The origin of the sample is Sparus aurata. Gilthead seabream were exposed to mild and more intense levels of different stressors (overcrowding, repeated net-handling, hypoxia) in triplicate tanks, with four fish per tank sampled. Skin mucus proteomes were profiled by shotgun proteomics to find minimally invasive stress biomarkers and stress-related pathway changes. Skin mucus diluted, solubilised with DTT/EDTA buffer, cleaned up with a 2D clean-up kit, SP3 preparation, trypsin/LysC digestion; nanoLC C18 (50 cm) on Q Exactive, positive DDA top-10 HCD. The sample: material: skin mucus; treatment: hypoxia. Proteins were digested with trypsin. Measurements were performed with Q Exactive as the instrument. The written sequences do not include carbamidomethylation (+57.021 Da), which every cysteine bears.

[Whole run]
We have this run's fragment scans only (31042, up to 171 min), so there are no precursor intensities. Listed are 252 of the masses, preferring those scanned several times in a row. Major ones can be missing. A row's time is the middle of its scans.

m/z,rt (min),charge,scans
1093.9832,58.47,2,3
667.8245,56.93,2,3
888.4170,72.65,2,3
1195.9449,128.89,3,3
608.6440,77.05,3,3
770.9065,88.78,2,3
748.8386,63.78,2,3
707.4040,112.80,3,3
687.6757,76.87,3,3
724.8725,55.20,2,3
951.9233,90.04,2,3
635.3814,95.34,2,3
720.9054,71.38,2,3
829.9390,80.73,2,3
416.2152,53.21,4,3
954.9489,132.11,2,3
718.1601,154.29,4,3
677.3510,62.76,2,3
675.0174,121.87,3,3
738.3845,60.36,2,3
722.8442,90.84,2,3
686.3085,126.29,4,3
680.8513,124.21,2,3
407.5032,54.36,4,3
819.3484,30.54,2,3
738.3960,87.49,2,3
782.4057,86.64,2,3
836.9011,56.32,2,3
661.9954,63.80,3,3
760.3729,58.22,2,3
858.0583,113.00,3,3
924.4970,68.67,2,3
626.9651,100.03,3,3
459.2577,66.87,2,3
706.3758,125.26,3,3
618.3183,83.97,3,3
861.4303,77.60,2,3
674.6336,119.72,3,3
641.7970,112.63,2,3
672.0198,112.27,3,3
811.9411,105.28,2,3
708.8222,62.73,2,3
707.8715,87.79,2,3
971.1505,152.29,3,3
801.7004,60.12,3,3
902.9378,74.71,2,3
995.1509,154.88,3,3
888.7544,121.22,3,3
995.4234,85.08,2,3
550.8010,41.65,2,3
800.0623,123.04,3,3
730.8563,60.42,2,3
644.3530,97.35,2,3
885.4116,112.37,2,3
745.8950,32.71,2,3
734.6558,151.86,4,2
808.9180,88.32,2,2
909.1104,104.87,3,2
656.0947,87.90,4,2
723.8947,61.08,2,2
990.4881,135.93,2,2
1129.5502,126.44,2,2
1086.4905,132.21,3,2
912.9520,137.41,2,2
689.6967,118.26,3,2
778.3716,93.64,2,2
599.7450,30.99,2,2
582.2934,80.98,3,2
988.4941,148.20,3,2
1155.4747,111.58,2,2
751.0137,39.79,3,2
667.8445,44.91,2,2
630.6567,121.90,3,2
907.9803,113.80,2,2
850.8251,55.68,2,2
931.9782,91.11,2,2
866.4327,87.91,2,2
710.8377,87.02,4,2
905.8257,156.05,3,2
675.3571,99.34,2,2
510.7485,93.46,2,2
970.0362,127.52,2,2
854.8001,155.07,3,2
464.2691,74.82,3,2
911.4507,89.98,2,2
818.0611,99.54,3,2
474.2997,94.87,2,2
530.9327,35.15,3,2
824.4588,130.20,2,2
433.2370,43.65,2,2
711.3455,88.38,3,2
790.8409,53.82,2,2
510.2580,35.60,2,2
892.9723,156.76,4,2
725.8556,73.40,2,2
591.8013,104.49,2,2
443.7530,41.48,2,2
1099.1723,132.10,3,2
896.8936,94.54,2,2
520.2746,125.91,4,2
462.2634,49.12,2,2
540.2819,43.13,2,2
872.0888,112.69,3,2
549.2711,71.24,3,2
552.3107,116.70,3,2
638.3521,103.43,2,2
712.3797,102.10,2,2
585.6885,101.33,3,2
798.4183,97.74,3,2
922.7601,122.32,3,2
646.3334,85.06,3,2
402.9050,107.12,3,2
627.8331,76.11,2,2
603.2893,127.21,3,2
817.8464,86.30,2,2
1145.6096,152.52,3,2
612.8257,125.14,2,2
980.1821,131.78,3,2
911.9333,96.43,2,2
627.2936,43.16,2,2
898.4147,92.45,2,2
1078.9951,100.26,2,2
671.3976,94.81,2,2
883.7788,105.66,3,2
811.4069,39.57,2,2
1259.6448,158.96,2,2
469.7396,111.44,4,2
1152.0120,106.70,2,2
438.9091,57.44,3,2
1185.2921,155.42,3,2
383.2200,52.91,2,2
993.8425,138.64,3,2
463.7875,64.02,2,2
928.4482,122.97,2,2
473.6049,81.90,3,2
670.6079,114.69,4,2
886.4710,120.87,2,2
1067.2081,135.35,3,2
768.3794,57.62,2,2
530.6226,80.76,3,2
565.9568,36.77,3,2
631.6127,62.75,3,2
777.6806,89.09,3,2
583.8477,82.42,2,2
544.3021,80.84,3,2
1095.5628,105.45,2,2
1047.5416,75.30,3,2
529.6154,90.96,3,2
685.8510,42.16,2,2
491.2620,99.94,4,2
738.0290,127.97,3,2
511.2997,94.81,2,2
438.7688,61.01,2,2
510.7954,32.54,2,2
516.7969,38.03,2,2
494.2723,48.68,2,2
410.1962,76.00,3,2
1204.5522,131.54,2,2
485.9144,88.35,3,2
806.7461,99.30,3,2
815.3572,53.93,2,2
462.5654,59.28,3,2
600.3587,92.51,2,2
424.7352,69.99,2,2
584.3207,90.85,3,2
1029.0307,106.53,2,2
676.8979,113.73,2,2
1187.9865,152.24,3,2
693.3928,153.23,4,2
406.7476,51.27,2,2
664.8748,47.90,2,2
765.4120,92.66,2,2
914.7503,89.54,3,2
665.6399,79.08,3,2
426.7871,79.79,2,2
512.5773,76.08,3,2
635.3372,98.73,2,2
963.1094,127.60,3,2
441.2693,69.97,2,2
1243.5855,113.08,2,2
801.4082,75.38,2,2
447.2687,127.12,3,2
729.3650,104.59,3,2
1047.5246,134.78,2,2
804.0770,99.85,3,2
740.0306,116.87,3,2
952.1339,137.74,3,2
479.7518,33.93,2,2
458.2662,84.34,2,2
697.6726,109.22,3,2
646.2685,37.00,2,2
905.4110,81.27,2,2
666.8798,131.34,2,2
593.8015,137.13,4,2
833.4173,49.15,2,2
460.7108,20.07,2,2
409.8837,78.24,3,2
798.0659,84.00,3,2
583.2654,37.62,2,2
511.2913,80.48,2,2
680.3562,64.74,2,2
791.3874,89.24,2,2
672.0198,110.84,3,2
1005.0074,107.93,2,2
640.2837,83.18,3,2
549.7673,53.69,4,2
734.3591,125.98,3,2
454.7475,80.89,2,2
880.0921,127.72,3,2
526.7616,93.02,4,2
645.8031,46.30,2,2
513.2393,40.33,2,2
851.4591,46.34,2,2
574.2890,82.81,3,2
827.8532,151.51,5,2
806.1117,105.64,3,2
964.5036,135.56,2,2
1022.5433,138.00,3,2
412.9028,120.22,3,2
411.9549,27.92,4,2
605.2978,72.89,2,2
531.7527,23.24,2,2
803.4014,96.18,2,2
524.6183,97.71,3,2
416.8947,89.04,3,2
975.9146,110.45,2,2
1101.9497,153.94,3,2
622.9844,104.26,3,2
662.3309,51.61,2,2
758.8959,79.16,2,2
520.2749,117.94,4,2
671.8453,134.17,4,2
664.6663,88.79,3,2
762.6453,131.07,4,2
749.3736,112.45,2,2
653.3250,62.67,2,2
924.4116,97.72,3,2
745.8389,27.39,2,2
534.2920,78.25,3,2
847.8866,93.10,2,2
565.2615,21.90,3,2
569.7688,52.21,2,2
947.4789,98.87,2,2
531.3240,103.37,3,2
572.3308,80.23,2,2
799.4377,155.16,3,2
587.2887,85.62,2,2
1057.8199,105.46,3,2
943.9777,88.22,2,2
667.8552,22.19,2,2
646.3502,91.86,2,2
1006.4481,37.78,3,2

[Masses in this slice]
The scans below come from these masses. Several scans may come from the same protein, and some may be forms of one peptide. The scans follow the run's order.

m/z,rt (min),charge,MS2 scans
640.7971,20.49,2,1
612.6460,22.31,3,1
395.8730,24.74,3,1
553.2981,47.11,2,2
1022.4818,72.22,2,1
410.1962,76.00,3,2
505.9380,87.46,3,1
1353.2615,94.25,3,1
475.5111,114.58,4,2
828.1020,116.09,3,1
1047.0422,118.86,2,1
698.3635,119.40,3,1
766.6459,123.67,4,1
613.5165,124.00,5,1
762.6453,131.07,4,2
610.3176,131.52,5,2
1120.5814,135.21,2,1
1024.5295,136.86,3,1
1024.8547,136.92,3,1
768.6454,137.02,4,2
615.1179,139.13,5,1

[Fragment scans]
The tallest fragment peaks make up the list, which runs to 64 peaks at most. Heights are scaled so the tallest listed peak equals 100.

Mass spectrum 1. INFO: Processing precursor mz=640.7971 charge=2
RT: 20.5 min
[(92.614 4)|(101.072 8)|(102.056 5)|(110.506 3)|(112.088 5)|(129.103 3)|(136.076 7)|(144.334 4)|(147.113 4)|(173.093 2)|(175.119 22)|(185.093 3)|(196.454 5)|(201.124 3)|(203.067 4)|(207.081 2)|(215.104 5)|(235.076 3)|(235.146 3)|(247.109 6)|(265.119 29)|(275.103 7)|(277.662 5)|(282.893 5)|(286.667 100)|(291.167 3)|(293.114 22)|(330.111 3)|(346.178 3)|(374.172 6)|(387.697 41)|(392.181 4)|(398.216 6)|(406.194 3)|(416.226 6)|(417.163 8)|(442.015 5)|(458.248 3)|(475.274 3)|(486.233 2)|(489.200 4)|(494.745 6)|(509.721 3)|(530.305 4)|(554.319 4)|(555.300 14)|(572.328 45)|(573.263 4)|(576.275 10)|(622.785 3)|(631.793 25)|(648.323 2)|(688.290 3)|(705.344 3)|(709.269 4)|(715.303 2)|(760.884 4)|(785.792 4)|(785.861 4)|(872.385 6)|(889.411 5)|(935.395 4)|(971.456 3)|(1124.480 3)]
Identified fragments:
- 175.119: y1
- 475.274: y4
- 572.328: y5
- 286.667: y5++
- 387.697: y7++
- 889.411: y8
- 494.745: y9++
- 576.275: y10++
- 293.114: b2
- 392.181: b3
- 709.269: b6
- 458.248: y4-NH3
- 554.319: y5-H2O
- 555.300: y5-NH3
- 277.662: y5-H2O++
- 872.385: y8-NH3
- 971.456: y9-NH3
- 486.233: y9-NH3++
- 275.103: b2-H2O
- 374.172: b3-H2O
- 489.200: b4-H2O
- 102.056: a1
- 265.119: a2
- 631.793: precursor-H2O++
- 185.093: internal-PS
- 203.067: internal-DS
- 215.104: internal-VD
- 398.216: internal-PSGR
- 417.163: internal-VDSD
- 112.088: immonium R-NH3
- 136.076: immonium Y
Peptide candidates: {"EYVDSDPSGRR": "99%"}
Protein: Scinderin like b (scinlb, A0A671XSP4)
Likely interfering peptide: EAM[Oxidation]DDGEIDGSK (2+, m/z 641.76): y1 147.113, y3 291.167, y4 406.194, y6 648.323, y7 705.344, y9 935.395

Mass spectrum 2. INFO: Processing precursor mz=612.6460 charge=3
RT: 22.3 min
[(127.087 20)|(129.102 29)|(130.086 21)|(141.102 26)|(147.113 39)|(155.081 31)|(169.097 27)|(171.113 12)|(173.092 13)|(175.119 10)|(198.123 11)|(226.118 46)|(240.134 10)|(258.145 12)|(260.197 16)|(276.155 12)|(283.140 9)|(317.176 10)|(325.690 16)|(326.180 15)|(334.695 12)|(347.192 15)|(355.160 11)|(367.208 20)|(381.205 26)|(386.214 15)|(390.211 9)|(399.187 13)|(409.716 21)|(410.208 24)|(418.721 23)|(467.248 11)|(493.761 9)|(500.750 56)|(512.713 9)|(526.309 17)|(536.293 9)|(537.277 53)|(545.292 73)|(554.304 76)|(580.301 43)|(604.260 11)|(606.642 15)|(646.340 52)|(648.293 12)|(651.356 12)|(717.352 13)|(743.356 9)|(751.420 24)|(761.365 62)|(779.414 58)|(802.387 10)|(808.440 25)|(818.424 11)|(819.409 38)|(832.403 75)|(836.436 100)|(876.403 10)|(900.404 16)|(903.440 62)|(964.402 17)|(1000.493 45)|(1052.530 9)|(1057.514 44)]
Identified fragments:
- 147.113: y1
- 276.155: y2
- 347.192: y3
- 545.292: y5
- 646.340: y6
- 761.365: y7
- 832.403: y8
- 903.440: y9
- 1000.493: y10
- 500.750: y10++
- 1057.514: y11
- 386.214: b3
- 554.304: b5
- 651.356: b6
- 326.180: b6++
- 779.414: b7
- 390.211: b7++
- 836.436: b8
- 418.721: b8++
- 467.248: b9++
- 129.102: y1-H2O
- 130.086: y1-NH3
- 258.145: y2-H2O
- 743.356: y7-H2O
- 717.352: y15-NH3++
- 536.293: b5-H2O
- 537.277: b5-NH3
- 317.176: b6-H2O++
- 381.205: b7-H2O++
- 818.424: b8-H2O
- 819.409: b8-NH3
- 409.716: b8-H2O++
- 410.208: b8-NH3++
- 493.761: b10-H2O++
- 526.309: a5
- 751.420: a7
- 808.440: a8
- 606.642: precursor-H2O+++
- 127.087: internal-GP-CO
- 141.102: internal-PA-CO
- 155.081: internal-GP
- 169.097: internal-PA
- 173.092: internal-TA
- 198.123: internal-PQ-CO
- 226.118: internal-PQ
- 240.134: internal-PAA
- 283.140: internal-PQG
- 355.160: internal-PAAD
- 399.187: internal-PTAE
Peptide candidates: {"QTRPAPQGPAADTPTAEK": "99%"}
Protein: Zinc finger CCCH-type containing 11A (zc3h11a, A0A671UBU3)

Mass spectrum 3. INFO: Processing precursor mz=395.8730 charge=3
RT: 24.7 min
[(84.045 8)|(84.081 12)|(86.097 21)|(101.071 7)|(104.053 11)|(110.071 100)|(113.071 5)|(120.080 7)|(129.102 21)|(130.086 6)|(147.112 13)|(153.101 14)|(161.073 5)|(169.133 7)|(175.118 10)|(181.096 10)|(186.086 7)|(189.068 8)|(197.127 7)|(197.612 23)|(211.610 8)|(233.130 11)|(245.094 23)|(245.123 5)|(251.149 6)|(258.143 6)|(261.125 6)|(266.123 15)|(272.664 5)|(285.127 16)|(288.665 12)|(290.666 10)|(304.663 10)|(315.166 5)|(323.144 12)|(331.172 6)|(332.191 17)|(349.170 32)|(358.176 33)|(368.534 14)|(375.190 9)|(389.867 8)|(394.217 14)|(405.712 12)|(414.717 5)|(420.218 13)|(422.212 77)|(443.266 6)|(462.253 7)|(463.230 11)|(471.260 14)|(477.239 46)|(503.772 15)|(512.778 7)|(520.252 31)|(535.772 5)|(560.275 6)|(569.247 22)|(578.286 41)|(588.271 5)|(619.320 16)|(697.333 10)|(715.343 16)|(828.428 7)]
Identified fragments:
- 175.118: y1
- 420.218: y4
- 477.239: y5
- 578.286: y6
- 715.343: y7
- 828.428: y8
- 414.717: y8++
- 245.094: b2
- 358.176: b3
- 471.260: b4
- 304.663: b5++
- 245.123: y2-NH3
- 560.275: y6-H2O
- 697.333: y7-H2O
- 349.170: y7-H2O++
- 405.712: y8-H2O++
- 462.253: y9-H2O++
- 535.772: y10-H2O++
- 181.096: b2-CH4SO
- 443.266: a4
- 389.867: precursor-H2O+++
- 233.130: internal-M[Oxidation]I-CO
- 251.149: internal-IH
- 261.125: internal-M[Oxidation]I
- 86.097: immonium L/I
- 104.053: immonium M
- 110.071: immonium H
Peptide candidates: {"PM[Oxidation]IIHTGGTSR": "90%", "P[Oxidation]MIIHTGGTSR": "10%"}
These differ only in where the modification sits.
Protein: Scinderin like b (scinlb, A0A671XSP4)

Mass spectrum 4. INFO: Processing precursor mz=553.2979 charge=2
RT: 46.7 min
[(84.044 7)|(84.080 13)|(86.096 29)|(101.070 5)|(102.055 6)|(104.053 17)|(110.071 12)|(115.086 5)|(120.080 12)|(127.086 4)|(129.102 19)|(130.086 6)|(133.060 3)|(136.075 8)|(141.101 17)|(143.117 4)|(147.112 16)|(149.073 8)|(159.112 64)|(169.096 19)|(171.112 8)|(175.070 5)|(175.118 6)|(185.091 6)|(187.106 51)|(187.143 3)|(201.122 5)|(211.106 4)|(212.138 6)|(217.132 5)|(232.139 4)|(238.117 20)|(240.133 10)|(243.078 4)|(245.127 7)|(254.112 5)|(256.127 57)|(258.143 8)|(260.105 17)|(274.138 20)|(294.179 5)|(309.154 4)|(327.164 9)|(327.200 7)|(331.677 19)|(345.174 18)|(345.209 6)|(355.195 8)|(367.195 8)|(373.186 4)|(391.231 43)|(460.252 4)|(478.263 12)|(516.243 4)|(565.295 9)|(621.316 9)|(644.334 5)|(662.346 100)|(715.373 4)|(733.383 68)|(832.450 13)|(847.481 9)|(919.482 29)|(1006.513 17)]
Identified fragments:
- 147.112: y1
- 294.179: y2
- 391.231: y3
- 478.263: y4
- 565.295: y5
- 662.346: y6
- 331.677: y6++
- 733.383: y7
- 367.195: y7++
- 832.450: y8
- 919.482: y9
- 1006.513: y10
- 187.106: b2
- 274.138: b3
- 129.102: y1-H2O
- 130.086: y1-NH3
- 460.252: y4-H2O
- 644.334: y6-H2O
- 715.373: y7-H2O
- 169.096: b2-H2O
- 256.127: b3-H2O
- 355.195: b4-H2O
- 159.112: a2
- 143.117: internal-VA-CO
- 171.112: internal-VA
- 175.070: internal-SS
- 185.091: internal-PS
- 217.132: internal-PF-CO
- 240.133: internal-SVA-H2O
- 245.127: internal-PF
- 258.143: internal-SVA
- 345.174: internal-SSVA
- 516.243: internal-PSSPF
- 84.080: immonium K-NH3
- 120.080: immonium F
Peptide candidates: {"VSSVAPSSPFK": "99%"}
Protein: Scinderin like b (scinlb, A0A671XSP4)

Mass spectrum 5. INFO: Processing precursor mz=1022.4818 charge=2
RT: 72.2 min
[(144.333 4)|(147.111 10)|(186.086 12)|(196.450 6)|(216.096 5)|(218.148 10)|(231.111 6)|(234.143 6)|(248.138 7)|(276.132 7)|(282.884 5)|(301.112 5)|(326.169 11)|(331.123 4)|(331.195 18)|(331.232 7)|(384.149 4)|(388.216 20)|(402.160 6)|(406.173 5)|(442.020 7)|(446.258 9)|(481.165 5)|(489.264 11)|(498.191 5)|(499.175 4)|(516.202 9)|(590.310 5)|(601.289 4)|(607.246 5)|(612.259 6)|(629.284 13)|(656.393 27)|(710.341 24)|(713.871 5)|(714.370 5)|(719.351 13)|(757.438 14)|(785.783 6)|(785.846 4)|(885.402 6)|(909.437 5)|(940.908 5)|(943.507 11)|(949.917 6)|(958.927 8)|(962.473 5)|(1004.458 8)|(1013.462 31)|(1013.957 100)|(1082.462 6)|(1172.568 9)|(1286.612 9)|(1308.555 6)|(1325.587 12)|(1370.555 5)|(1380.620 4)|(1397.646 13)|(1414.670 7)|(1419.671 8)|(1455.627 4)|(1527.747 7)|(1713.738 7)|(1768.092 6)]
Identified fragments:
- 147.111: y1
- 234.143: y2
- 331.195: y3
- 388.216: y4
- 489.264: y5
- 590.310: y6
- 719.351: y7
- 962.473: y9
- 1419.671: y12
- 710.341: y12++
- 276.132: b2
- 1082.462: b8
- 1325.587: b10
- 1713.738: b14
- 949.917: y16-NH3++
- 406.173: b3-NH3
- 607.246: b5-H2O
- 1308.555: b10-NH3
- 940.908: b16-NH3++
- 248.138: a2
- 1013.462: precursor-H2O++
- 1013.957: precursor-NH3++
Peptide candidates: {"QFFSDWRDKDETTGPSK": "90%"}
Protein: Scinderin like b (scinlb, A0A671XSP4)
Likely interfering peptide: NADTNIQNNDGETPLDIAK (2+, m/z 1021.98): b2 186.086, y2 218.148, b3 301.112, y3 331.232, b4 402.160, y4 446.258, b5 516.202, b6 629.284, y6 656.393, y7 757.438, y9 943.507, y11 1172.568, y12 1286.612, y13 1414.670, y14 1527.747

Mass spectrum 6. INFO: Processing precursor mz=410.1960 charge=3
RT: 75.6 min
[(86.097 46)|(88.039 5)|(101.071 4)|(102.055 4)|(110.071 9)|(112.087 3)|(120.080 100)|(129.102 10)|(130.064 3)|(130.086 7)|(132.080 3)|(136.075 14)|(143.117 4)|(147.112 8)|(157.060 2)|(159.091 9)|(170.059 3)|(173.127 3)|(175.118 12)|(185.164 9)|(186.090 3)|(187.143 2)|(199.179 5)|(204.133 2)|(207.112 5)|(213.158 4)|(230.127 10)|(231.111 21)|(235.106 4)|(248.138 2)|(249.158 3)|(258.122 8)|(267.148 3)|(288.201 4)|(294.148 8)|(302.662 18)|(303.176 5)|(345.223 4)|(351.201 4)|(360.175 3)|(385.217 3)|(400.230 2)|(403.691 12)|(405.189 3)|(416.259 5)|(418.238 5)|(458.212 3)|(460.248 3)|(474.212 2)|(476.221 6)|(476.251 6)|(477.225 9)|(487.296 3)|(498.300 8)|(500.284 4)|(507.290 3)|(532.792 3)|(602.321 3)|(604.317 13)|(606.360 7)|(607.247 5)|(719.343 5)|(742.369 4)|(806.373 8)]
Identified fragments:
- 147.112: y1
- 418.238: y3
- 604.317: y4
- 302.662: y4++
- 719.343: y5
- 360.175: y5++
- 806.373: y6
- 403.691: y6++
- 477.225: y7++
- 129.102: y1-H2O
- 130.086: y1-NH3
- 400.230: y3-H2O
- 294.148: y4-NH3++
- 258.122: b2-H2O
- 405.189: b3-H2O
- 607.247: b5-H2O
- 101.071: a1
- 248.138: a2
- 207.112: internal-FS-CO
- 235.106: internal-FS
- 458.212: internal-DWR
- 88.039: immonium D
- 112.087: immonium R-NH3
- 120.080: immonium F
- 159.091: immonium W
Peptide candidates: {"QFFSDWRDK": "99%"}
Protein: Scinderin like b (scinlb, A0A671XSP4)

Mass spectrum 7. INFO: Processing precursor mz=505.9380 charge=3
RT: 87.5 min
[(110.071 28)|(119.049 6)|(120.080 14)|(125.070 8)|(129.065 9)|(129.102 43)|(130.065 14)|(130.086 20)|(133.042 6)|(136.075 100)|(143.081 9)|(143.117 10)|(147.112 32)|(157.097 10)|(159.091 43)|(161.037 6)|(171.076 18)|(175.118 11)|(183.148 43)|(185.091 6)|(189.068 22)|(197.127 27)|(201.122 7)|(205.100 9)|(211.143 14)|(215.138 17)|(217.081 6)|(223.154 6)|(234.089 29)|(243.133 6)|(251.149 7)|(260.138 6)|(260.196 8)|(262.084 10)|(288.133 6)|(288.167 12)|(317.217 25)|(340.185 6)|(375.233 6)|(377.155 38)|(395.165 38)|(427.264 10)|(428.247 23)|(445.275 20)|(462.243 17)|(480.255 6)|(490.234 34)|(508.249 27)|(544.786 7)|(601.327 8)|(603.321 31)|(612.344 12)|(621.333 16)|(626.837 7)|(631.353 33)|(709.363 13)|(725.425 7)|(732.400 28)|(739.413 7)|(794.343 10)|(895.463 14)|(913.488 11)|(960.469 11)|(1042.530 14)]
Identified fragments:
- 147.112: y1
- 260.196: y2
- 317.217: y3
- 445.275: y4
- 631.353: y5
- 732.400: y6
- 895.463: y7
- 395.165: b3
- 508.249: b4
- 621.333: b5
- 129.102: y1-H2O
- 130.086: y1-NH3
- 427.264: y4-H2O
- 428.247: y4-NH3
- 377.155: b3-H2O
- 490.234: b4-H2O
- 603.321: b5-H2O
- 480.255: a4
- 223.154: internal-HI-CO
- 251.149: internal-HI
- 260.138: internal-TW-CO
- 288.133: internal-TW
- 110.071: immonium H
- 136.075: immonium Y
- 159.091: immonium W
Peptide candidates: {"EQHIIYTWQGLK": "99%"}
Protein: Scinderin like b (scinlb, A0A671XSP4)
Likely interfering peptide: CTPIEGMLSHQLK (3+, m/z 505.25): b2 262.084, y5 612.344, y6 725.425, y8 913.488, y9 1042.530

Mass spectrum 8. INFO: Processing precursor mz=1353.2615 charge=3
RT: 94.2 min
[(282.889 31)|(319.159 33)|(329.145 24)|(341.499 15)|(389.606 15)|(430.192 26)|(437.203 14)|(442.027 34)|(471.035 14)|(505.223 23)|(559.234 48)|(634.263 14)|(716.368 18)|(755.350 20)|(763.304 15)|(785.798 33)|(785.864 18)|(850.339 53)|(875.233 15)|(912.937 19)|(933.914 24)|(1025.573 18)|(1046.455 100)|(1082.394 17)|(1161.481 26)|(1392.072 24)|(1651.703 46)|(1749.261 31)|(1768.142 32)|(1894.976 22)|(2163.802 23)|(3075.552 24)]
Identified fragments:
- 319.159: y3
- 505.223: y5
- 634.263: y6
- 763.304: y7
- 850.339: y8
- 1046.455: y10
- 1161.481: y11
- 1392.072: y26++
- 1651.703: y31++
- 430.192: b4
- 559.234: b5
- 755.350: b7
- 329.145: internal-EAQ
Peptide candidates: {"TEAQEPVPSPTHPPVVIN[Deamidated]PADDDEDEDDPVSEEGEDGK with an M+1 precursor": "55%", "TEAQEPVPSPTHPPVVINPADDDEDEDDPVSEEGEDGK with an M+2 precursor": "30%"}
Deamidation and a 13C precursor both add about 1 Da.
Protein: Zinc finger CCCH-type containing 11A (zc3h11a, A0A671UBU3)

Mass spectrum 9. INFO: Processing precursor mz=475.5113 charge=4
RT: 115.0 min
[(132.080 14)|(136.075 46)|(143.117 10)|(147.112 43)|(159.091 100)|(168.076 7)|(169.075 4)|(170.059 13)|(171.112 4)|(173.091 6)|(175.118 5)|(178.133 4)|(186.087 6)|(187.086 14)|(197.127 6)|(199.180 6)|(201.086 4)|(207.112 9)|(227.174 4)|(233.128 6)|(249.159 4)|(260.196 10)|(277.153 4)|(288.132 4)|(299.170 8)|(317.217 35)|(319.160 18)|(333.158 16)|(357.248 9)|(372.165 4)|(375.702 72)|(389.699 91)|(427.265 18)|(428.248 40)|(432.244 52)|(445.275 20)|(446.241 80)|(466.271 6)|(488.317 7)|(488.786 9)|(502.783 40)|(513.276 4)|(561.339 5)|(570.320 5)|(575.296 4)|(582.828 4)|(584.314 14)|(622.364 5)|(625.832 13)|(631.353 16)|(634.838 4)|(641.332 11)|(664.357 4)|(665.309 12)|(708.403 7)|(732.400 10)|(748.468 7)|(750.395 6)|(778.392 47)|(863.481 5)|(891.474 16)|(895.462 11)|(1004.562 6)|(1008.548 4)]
Against scan 7, this peptide measures about 383.22 Da heavier. The peaks in common include that scan's y1, y2, y3, y4, y5, y6 and y7. Shifted by that mass: scan 7's b3 to 778.392 (b7 here), b4 to 891.474 (b8 here), b5 to 1004.562 (b9 here).
Identified fragments:
- 147.112: y1
- 260.196: y2
- 317.217: y3
- 445.275: y4
- 631.353: y5
- 732.400: y6
- 895.462: y7
- 1008.548: y8
- 171.112: b2
- 513.276: b5
- 641.332: b6
- 778.392: b7
- 389.699: b7++
- 891.474: b8
- 446.241: b8++
- 1004.562: b9
- 502.783: b9++
- 584.314: b10++
- 634.838: b11++
- 427.265: y4-H2O
- 428.248: y4-NH3
- 625.832: b11-H2O++
- 143.117: a2
- 750.395: a7
- 863.481: a8
- 186.087: internal-QG
- 199.180: internal-II-CO
- 227.174: internal-II
- 249.159: internal-IY-CO
- 277.153: internal-IY
- 288.132: internal-TW
- 299.170: internal-QGL
- 372.165: internal-WQG
- 136.075: immonium Y
- 159.091: immonium W
Peptide candidates: {"LGGREQHIIYTWQGLK": "99%"}
Protein: Scinderin like b (scinlb, A0A671XSP4)

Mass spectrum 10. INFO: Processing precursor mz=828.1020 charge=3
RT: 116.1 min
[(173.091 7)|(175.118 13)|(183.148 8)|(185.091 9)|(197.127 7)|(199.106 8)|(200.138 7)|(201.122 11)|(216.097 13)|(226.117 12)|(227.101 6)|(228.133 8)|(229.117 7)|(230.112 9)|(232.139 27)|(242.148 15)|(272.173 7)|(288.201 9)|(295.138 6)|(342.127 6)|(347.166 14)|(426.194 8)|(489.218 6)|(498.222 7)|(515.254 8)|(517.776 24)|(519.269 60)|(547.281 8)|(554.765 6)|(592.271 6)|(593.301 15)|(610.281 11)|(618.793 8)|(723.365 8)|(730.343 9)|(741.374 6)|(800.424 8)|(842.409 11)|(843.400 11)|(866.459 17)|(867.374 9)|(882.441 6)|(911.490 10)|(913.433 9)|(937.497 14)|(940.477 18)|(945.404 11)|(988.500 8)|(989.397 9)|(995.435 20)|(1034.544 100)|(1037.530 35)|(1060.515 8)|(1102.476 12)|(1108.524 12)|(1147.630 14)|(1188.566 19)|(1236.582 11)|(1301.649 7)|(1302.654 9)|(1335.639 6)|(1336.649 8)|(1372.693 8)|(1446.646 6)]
Identified fragments:
- 866.459: y8
- 937.497: y9
- 1034.544: y10
- 517.776: y10++
- 1147.630: y11
- 867.374: b8
- 995.435: b9
- 498.222: b9++
- 1108.524: b10
- 554.765: b10++
- 1236.582: b11
- 618.793: b11++
- 1335.639: b12
- 226.117: b2-H2O
- 227.101: b2-NH3
- 489.218: b9-H2O++
- 610.281: b11-NH3++
- 426.194: internal-PAGAE
- 1336.649: b12 M+1
Peptide candidates: {"DKGYSNTTQIQVLPAGAETTLFK": "90%"}
Protein: Scinderin like b (scinlb, A0A671XSP4)

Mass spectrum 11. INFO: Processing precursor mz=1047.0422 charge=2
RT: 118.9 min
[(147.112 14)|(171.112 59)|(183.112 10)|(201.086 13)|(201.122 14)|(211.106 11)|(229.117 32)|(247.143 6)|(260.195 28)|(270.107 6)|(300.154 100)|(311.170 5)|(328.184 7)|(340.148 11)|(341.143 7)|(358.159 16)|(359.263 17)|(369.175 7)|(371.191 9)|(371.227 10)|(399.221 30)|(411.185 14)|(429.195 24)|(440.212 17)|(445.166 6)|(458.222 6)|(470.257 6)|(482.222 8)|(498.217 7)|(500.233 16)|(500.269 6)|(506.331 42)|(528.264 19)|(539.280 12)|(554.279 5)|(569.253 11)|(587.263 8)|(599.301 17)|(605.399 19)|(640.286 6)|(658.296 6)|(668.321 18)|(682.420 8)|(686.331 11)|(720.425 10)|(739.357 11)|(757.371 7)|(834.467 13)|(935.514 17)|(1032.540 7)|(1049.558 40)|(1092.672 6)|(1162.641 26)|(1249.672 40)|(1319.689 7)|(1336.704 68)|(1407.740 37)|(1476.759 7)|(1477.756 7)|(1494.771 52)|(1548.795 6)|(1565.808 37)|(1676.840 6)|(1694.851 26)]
Identified fragments:
- 147.112: y1
- 260.195: y2
- 359.263: y3
- 506.331: y4
- 605.399: y5
- 720.425: y6
- 834.467: y7
- 935.514: y8
- 1049.558: y9
- 1162.641: y10
- 1249.672: y11
- 1336.704: y12
- 1407.740: y13
- 1494.771: y14
- 1565.808: y15
- 1694.851: y16
- 171.112: b2
- 300.154: b3
- 399.221: b4
- 528.264: b5
- 599.301: b6
- 686.331: b7
- 757.371: b8
- 1319.689: y12-NH3
- 1476.759: y14-H2O
- 1477.756: y14-NH3
- 1548.795: y15-NH3
- 1676.840: y16-H2O
- 668.321: b7-H2O
- 739.357: b8-H2O
- 371.227: a4
- 500.269: a5
- 183.112: internal-SL-H2O
- 201.086: internal-EA
- 201.122: internal-SL
- 211.106: internal-VE-H2O
- 229.117: internal-VE
- 247.143: internal-VF
- 328.184: internal-VEV
- 340.148: internal-EVE-H2O
- 358.159: internal-EVE
- 429.195: internal-EVEA
- 445.166: internal-NTND
Peptide candidates: {"AVEVEASASSLNTNDVFVLK": "99%"}
Protein: Scinderin like b (scinlb, A0A671XSP4)

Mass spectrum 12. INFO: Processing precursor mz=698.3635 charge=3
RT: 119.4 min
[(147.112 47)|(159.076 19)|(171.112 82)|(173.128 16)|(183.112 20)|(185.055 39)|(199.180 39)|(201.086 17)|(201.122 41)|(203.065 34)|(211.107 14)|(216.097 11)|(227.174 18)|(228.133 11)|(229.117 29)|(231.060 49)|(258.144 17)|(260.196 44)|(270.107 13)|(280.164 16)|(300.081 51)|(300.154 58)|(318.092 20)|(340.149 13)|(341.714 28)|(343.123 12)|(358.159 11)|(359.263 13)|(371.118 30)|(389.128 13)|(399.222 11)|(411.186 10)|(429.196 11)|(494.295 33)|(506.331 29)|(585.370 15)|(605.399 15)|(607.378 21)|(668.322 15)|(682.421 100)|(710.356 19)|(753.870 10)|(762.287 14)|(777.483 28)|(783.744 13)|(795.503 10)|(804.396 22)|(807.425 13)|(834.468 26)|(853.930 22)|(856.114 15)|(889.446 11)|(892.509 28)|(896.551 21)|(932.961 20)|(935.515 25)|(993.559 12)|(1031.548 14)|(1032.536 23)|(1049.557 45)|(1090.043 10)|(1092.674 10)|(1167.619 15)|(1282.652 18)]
Same neutral mass as scan 11, at another charge. Recurring here: scan 11's y1, y2, y3, y4, y5, y7, y8 and y9.
Identified fragments:
- 147.112: y1
- 260.196: y2
- 359.263: y3
- 506.331: y4
- 605.399: y5
- 834.468: y7
- 935.515: y8
- 1049.557: y9
- 171.112: b2
- 300.154: b3
- 399.222: b4
- 1031.548: y9-H2O
- 1032.536: y9-NH3
- 668.322: b7-H2O
- 340.149: internal-EVE-H2O
- 358.159: internal-EVE
- 429.196: internal-EVEA
Peptide candidates: {"AVEVEASASSLNTNDVFVLK": "99%"}
Protein: Scinderin like b (scinlb, A0A671XSP4)

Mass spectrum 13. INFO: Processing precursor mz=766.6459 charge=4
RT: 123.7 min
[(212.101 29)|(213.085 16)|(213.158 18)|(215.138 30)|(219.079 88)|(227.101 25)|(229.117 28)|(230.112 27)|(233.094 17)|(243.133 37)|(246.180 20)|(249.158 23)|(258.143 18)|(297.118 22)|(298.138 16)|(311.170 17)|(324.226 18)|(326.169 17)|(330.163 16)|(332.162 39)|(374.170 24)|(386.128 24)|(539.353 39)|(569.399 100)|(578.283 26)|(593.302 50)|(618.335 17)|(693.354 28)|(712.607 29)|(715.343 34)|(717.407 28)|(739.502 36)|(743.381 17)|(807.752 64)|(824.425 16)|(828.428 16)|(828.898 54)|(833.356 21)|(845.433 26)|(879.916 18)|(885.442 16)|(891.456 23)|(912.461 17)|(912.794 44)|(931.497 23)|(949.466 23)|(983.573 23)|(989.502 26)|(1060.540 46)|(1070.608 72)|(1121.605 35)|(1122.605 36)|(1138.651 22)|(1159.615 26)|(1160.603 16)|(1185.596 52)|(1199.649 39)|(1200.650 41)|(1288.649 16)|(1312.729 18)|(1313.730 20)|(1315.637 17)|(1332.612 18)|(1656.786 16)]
Against scan 3, this peptide measures about 1877.96 Da heavier. The peaks in common include that scan's y6, y7 and y8.
Identified fragments:
- 578.283: y6
- 715.343: y7
- 828.428: y8
- 1185.596: y11
- 593.302: y11++
- 807.752: y22+++
- 912.461: y25+++
- 1121.605: y11-CH4SO
- 311.170: b3-H2O
- 912.794: y25+++ M+1
- 1122.605: y11-CH4SO M+1
Peptide candidates: {"VTQGQEPPHLMSLFQGKPM[Oxidation]IIHTGGTSR": "60%"}
Protein: Scinderin like b (scinlb, A0A671XSP4), if the peptide is right

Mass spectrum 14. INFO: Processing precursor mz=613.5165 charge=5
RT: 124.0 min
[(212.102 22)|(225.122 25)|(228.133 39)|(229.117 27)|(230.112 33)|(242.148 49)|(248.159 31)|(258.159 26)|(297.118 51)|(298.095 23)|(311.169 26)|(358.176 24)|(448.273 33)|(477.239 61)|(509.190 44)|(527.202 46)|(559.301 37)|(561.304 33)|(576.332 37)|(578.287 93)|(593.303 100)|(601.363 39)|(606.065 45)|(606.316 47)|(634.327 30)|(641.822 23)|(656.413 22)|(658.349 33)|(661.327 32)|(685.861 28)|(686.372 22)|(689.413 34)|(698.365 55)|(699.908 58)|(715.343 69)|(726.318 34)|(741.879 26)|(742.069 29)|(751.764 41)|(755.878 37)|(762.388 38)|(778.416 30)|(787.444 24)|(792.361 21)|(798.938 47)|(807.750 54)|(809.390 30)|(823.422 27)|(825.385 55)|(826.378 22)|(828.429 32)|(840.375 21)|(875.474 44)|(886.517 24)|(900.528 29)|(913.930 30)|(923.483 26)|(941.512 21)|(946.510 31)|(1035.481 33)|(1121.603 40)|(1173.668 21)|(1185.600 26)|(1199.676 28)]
Against scan 3, this peptide measures about 1877.95 Da heavier. Recurring here: scan 3's y5, y6, y7 and y8.
Identified fragments:
- 477.239: y5
- 578.287: y6
- 715.343: y7
- 358.176: y7++
- 828.429: y8
- 941.512: y9
- 1185.600: y11
- 593.303: y11++
- 685.861: y13++
- 823.422: y15++
- 923.483: y17++
- 807.750: y22+++
- 1121.603: y11-CH4SO
- 561.304: y11-CH4SO++
- 311.169: b3-H2O
Peptide candidates: {"VTQGQEPPHLMSLFQGKPM[Oxidation]IIHTGGTSR": "90%"}
Protein: Scinderin like b (scinlb, A0A671XSP4)

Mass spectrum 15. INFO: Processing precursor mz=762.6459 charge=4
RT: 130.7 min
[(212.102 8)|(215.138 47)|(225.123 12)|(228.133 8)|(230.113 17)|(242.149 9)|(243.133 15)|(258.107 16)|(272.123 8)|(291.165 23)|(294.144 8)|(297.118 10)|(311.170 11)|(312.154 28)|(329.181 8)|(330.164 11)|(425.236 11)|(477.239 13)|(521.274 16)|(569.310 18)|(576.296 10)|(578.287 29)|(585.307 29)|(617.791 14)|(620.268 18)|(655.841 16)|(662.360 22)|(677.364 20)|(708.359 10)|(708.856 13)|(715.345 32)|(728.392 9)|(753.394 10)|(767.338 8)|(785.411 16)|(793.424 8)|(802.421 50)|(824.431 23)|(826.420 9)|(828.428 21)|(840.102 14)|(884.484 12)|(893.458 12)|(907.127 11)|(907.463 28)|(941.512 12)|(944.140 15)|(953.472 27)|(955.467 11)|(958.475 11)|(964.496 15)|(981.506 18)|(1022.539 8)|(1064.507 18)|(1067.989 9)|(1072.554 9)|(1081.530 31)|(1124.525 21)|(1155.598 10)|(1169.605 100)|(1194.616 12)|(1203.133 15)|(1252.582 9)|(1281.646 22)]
Against scan 14, this peptide measures about 15.99 Da lighter. Shared peaks include that scan's y5, y6, y7, y8 and y9. Shifted by that mass, divided by the ion's charge: scan 14's y11 to 1169.605, y11++ to 585.307, y22+++ to 802.421.
Identified fragments:
- 477.239: y5
- 578.287: y6
- 715.345: y7
- 828.428: y8
- 941.512: y9
- 1072.554: y10
- 1169.605: y11
- 585.307: y11++
- 1203.133: y22++
- 802.421: y22+++
- 907.127: y25+++
- 329.181: b3
- 958.475: b27+++
- 576.296: y11-H2O++
- 1194.616: y22-NH3++
- 311.170: b3-H2O
- 312.154: b3-NH3
- 907.463: y25+++ M+1
Peptide candidates: {"VTQGQEPPHLMSLFQGKPMIIHTGGTSR": "90%"}
Protein: Scinderin like b (scinlb, A0A671XSP4)

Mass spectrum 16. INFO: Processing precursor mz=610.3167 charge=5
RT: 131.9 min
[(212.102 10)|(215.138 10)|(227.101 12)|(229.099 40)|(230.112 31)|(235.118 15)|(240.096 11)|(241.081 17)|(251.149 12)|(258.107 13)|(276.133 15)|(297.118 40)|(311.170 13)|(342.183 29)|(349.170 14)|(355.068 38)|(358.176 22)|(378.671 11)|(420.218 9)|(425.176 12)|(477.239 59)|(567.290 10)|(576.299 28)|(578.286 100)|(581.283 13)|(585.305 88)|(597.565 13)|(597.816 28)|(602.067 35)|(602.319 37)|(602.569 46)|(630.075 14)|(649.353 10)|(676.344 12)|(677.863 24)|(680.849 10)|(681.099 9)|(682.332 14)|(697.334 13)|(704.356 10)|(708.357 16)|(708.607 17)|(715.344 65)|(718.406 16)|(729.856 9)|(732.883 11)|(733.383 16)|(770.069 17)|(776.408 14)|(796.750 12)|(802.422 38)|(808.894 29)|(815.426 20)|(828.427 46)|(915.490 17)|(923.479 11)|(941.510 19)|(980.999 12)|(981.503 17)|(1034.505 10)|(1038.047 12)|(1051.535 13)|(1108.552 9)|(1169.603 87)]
The same neutral mass as scan 15, in a different charge state. The peaks in common include that scan's y5, y6, y7, y8, y9, y11, y11++ and y22+++.
Identified fragments:
- 420.218: y4
- 477.239: y5
- 578.286: y6
- 715.344: y7
- 358.176: y7++
- 828.427: y8
- 941.510: y9
- 1169.603: y11
- 585.305: y11++
- 649.353: y12++
- 677.863: y13++
- 815.426: y15++
- 915.490: y17++
- 980.999: y18++
- 770.069: y21+++
- 802.422: y22+++
- 697.334: y7-H2O
- 349.170: y7-H2O++
- 576.299: y11-H2O++
- 732.883: y14-H2O++
- 733.383: y14-NH3++
- 311.170: b3-H2O
- 212.102: internal-TQ-H2O
- 227.101: internal-EP
- 229.099: internal-PM
- 230.112: internal-TQ
- 235.118: internal-PH
- 240.096: internal-QE-H2O
- 251.149: internal-HL
- 258.107: internal-QE
- 276.133: internal-FQ
- 342.183: internal-PMI
- 981.503: y18++ M+1
Peptide candidates: {"VTQGQEPPHLMSLFQGKPMIIHTGGTSR": "99%"}
Protein: Scinderin like b (scinlb, A0A671XSP4)

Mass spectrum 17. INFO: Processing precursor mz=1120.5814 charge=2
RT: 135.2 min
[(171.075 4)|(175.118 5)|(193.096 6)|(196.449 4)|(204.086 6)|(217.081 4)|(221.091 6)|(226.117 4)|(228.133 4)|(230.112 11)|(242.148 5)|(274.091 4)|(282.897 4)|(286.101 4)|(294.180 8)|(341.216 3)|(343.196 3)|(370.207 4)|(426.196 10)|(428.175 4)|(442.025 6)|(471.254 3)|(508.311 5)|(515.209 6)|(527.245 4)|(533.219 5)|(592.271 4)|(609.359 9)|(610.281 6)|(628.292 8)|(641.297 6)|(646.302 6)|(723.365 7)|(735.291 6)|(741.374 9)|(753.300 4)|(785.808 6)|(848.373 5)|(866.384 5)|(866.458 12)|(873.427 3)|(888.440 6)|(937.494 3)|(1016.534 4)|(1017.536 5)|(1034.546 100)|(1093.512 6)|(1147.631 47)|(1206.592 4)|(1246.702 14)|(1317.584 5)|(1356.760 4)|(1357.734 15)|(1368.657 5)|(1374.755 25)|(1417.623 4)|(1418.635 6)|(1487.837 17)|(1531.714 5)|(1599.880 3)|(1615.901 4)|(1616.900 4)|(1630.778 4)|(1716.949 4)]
Against scan 10, the neutral mass is about 242.14 Da lighter. Shared peaks include that scan's y8, y9, y10 and y11. Moved by the same mass: scan 10's b9 to 753.300 (b7 here), b10 to 866.384 (b8 here), b12 to 1093.512 (b10 here).
Identified fragments:
- 294.180: y2
- 508.311: y4
- 609.359: y5
- 866.458: y8
- 937.494: y9
- 1034.546: y10
- 1147.631: y11
- 1246.702: y12
- 1374.755: y13
- 1487.837: y14
- 1615.901: y15
- 1716.949: y16
- 221.091: b2
- 753.300: b7
- 866.384: b8
- 1093.512: b10
- 1206.592: b11
- 1016.534: y10-H2O
- 1357.734: y13-NH3
- 735.291: b7-H2O
- 848.373: b8-H2O
- 193.096: a2
- 217.081: internal-N[Deamidated]T
- 226.117: internal-PAG
- 228.133: internal-QV
- 230.112: internal-TQ
- 242.148: internal-QI
- 341.216: internal-IQV
- 343.196: internal-TQI
- 370.207: internal-QIQ
- 426.196: internal-PAGAE
- 471.254: internal-TQIQ
- 527.245: internal-PAGAET
- 1017.536: y10-H2O M+1
- 1616.900: y15 M+1
Peptide candidates: {"GYSN[Deamidated]TTQIQVLPAGAETTLFK": "95%"}
Protein: Scinderin like b (scinlb, A0A671XSP4)

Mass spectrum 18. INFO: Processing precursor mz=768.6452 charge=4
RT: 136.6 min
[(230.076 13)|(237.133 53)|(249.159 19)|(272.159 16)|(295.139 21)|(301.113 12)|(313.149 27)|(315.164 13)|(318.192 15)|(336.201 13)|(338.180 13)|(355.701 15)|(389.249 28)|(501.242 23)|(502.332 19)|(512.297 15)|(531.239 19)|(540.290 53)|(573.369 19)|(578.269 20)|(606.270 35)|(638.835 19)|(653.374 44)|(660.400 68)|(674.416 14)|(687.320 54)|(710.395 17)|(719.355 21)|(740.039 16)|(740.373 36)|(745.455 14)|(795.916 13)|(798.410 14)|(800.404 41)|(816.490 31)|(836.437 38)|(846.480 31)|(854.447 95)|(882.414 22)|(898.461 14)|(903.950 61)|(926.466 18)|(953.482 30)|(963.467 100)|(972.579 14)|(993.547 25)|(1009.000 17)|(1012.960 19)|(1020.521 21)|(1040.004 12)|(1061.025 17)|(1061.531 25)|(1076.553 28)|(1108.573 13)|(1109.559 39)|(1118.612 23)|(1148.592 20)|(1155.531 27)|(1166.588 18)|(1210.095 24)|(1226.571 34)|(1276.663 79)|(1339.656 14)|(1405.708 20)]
Identified fragments:
- 389.249: y4
- 502.332: y5
- 573.369: y6
- 660.400: y7
- 846.480: y8
- 993.547: y9
- 1108.573: y10
- 1276.663: y12
- 638.835: y12++
- 1405.708: y13
- 795.916: y15++
- 903.950: y17++
- 953.482: y18++
- 1061.025: y20++
- 1109.559: y21++
- 740.039: y21+++
- 1210.095: y24++
- 237.133: b2
- 336.201: b3
- 540.290: b5
- 653.374: b6
- 710.395: b7
- 355.701: b7++
- 854.447: b9
- 1166.588: b12
- 1040.004: b21++
- 1009.000: y19-NH3++
- 318.192: b3-H2O
- 836.437: b9-H2O
- 1020.521: b11-H2O
- 512.297: a5
- 272.159: internal-SAL
- 295.139: internal-PSQ-H2O
- 313.149: internal-PSQ
- 315.164: internal-SQV
- 740.373: y21+++ M+1
- 1061.531: y20++ M+1
Peptide candidates: {"HVVGFLGGSPSQVSEGKEPADFWSALGGKK": "99%"}
Protein: Scinderin like b (scinlb, A0A671XSP4)

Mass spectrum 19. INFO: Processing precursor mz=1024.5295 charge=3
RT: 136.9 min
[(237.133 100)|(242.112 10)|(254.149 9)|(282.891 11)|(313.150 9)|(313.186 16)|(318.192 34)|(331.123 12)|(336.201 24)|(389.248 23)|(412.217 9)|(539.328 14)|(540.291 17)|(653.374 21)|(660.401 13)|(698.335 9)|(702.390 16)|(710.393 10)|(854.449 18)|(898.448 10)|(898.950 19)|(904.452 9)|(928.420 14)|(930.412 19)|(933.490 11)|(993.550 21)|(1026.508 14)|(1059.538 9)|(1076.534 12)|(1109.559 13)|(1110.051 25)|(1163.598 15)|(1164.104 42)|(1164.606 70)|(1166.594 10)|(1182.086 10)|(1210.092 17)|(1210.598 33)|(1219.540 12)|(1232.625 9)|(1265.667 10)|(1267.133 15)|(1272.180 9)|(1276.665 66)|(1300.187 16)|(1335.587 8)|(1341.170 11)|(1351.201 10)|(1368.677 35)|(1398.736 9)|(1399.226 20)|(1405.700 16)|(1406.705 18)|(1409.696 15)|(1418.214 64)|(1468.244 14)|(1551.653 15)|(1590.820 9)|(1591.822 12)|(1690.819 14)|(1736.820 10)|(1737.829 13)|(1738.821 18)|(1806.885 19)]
Same neutral mass as scan 18, at another charge and at about the same time. The peaks in common include scan 18's b12, y4, y7, y9, y12, y13, y21++ and y24++.
Identified fragments:
- 389.248: y4
- 660.401: y7
- 993.550: y9
- 1276.665: y12
- 1405.700: y13
- 1590.820: y15
- 1806.885: y17
- 1109.559: y21++
- 1210.092: y24++
- 1368.677: y27++
- 1418.214: y28++
- 237.133: b2
- 336.201: b3
- 540.291: b5
- 653.374: b6
- 710.393: b7
- 854.449: b9
- 1166.594: b12
- 1265.667: b13
- 898.448: b18++
- 1409.696: y28-NH3++
- 318.192: b3-H2O
- 933.490: b10-H2O
- 242.112: internal-GSP
- 313.150: internal-PSQ
- 412.217: internal-PSQV
- 898.950: b18++ M+1
- 1110.051: y21++ M+1
- 1210.598: y24++ M+1
- 1406.705: y13 M+1
- 1591.822: y15 M+1
Peptide candidates: {"HVVGFLGGSPSQVSEGKEPADFWSALGGKK": "90%"}
Protein: Scinderin like b (scinlb, A0A671XSP4)

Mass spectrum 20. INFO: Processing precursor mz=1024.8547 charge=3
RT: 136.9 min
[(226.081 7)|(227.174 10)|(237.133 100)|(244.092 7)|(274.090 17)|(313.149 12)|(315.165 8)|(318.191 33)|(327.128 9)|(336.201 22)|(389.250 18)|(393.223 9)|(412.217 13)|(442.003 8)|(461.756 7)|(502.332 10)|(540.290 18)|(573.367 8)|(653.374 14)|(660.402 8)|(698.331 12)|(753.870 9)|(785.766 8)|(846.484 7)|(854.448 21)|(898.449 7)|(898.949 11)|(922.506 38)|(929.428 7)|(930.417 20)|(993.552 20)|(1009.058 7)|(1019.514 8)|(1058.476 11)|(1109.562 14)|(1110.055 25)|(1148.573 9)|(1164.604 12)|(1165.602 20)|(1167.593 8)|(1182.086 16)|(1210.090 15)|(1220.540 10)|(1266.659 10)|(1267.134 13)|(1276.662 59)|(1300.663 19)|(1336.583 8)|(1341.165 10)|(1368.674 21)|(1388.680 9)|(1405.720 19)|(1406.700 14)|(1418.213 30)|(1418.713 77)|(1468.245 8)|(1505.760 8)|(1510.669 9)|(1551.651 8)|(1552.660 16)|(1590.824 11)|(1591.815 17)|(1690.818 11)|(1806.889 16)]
Identified fragments:
- 389.250: y4
- 502.332: y5
- 573.367: y6
- 660.402: y7
- 846.484: y8
- 993.552: y9
- 1276.662: y12
- 1405.720: y13
- 1590.824: y15
- 1806.889: y17
- 1109.562: y21++
- 1210.090: y24++
- 1368.674: y27++
- 1418.213: y28++
- 237.133: b2
- 336.201: b3
- 393.223: b4
- 540.290: b5
- 653.374: b6
- 854.448: b9
- 898.449: b18++
- 1388.680: y13-NH3
- 318.191: b3-H2O
- 1148.573: b12-H2O
- 313.149: internal-PSQ
- 315.165: internal-SQV
- 412.217: internal-PSQV
- 898.949: b18++ M+1
- 1110.055: y21++ M+1
- 1418.713: y28++ M+1
- 1591.815: y15 M+1
Peptide candidates: {"HVVGFLGGSPSQVSEGKEPADFWSALGGKK with an M+1 precursor": "75%", "HVVGFLGGSPSQ[Deamidated]VSEGKEPADFWSALGGKK": "15%"}
Deamidation and a 13C precursor both add about 1 Da.
Protein: Scinderin like b (scinlb, A0A671XSP4)

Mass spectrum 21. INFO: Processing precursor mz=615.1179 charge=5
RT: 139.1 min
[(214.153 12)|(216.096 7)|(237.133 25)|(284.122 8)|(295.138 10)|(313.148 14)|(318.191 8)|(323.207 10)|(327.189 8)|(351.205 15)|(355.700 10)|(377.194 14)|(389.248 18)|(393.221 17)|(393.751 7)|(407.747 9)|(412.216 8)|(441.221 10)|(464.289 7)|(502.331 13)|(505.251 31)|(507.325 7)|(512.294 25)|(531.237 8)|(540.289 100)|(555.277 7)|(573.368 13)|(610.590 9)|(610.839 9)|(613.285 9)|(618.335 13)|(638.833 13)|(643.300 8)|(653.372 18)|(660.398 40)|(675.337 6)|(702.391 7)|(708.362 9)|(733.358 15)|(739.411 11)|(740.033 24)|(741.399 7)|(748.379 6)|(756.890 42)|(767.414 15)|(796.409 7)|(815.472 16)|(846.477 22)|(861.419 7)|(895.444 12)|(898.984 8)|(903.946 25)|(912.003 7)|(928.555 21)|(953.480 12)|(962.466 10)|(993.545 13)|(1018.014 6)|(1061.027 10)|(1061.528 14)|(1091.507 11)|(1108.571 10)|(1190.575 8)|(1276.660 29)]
Same neutral mass as scan 18, in a different charge state, but 2 min later. Shared peaks include scan 18's y9, y10, y12, y12++, y17++, y18++, y20++ and y21+++.
Identified fragments:
- 389.248: y4
- 502.331: y5
- 573.368: y6
- 660.398: y7
- 846.477: y8
- 993.545: y9
- 1108.571: y10
- 1276.660: y12
- 638.833: y12++
- 903.946: y17++
- 953.480: y18++
- 1061.027: y20++
- 740.033: y21+++
- 237.133: b2
- 393.221: b4
- 540.289: b5
- 653.372: b6
- 327.189: b6++
- 355.700: b7++
- 767.414: b8
- 318.191: b3-H2O
- 512.294: a5
- 216.096: internal-SQ
- 284.122: internal-PAD
- 295.138: internal-PSQ-H2O
- 313.148: internal-PSQ
- 412.216: internal-PSQV
- 1061.528: y20++ M+1
Peptide candidates: {"HVVGFLGGSPSQVSEGKEPADFWSALGGKK": "99%"}
Protein: Scinderin like b (scinlb, A0A671XSP4)

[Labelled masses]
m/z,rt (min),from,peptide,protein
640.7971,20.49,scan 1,EYVDSDPSGRR,scinlb
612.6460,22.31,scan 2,QTRPAPQGPAADTPTAEK,zc3h11a
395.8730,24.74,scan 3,PM[Oxidation]IIHTGGTSR (site uncertain),scinlb
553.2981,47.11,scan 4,VSSVAPSSPFK,scinlb
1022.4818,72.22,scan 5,QFFSDWRDKDETTGPSK,scinlb
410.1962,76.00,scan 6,QFFSDWRDK,scinlb
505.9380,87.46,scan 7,EQHIIYTWQGLK,scinlb
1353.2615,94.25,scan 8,TEAQEPVPSPTHPPVVIN[Deamidated]PADDDEDEDDPVSEEGEDGK with an M+1 precursor (uncertain),zc3h11a
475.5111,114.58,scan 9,LGGREQHIIYTWQGLK,scinlb
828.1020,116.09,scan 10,DKGYSNTTQIQVLPAGAETTLFK,scinlb
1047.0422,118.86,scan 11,AVEVEASASSLNTNDVFVLK,scinlb
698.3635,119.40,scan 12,AVEVEASASSLNTNDVFVLK,scinlb
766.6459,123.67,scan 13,VTQGQEPPHLMSLFQGKPM[Oxidation]IIHTGGTSR (uncertain),"scinlb, if the peptide is right"
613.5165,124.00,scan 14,VTQGQEPPHLMSLFQGKPM[Oxidation]IIHTGGTSR,scinlb
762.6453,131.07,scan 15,VTQGQEPPHLMSLFQGKPMIIHTGGTSR,scinlb
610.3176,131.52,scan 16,VTQGQEPPHLMSLFQGKPMIIHTGGTSR,scinlb
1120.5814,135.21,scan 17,GYSN[Deamidated]TTQIQVLPAGAETTLFK,scinlb
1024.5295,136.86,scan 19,HVVGFLGGSPSQVSEGKEPADFWSALGGKK,scinlb
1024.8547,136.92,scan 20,HVVGFLGGSPSQVSEGKEPADFWSALGGKK with an M+1 precursor (uncertain),scinlb
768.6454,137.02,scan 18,HVVGFLGGSPSQVSEGKEPADFWSALGGKK,scinlb
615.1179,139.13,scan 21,HVVGFLGGSPSQVSEGKEPADFWSALGGKK,scinlb

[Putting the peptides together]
- Scans 1, 3, 4, 5, 6, 7, 9, 10, 11, 12, 14, 15, 16, 17, 18, 19, 20 and 21: 12 peptides of Scinderin like b (scinlb, A0A671XSP4). These scans cover residues 267-277, 323-362, 437-452, 481-508, 533-552, 575-604 and 681-691 of its 731 residues. Scan 13 may belong here too.
- Scans 2 and 8: 2 peptides of Zinc finger CCCH-type containing 11A (zc3h11a, A0A671UBU3). These scans cover residues 166-203 and 706-723 of its 930 residues.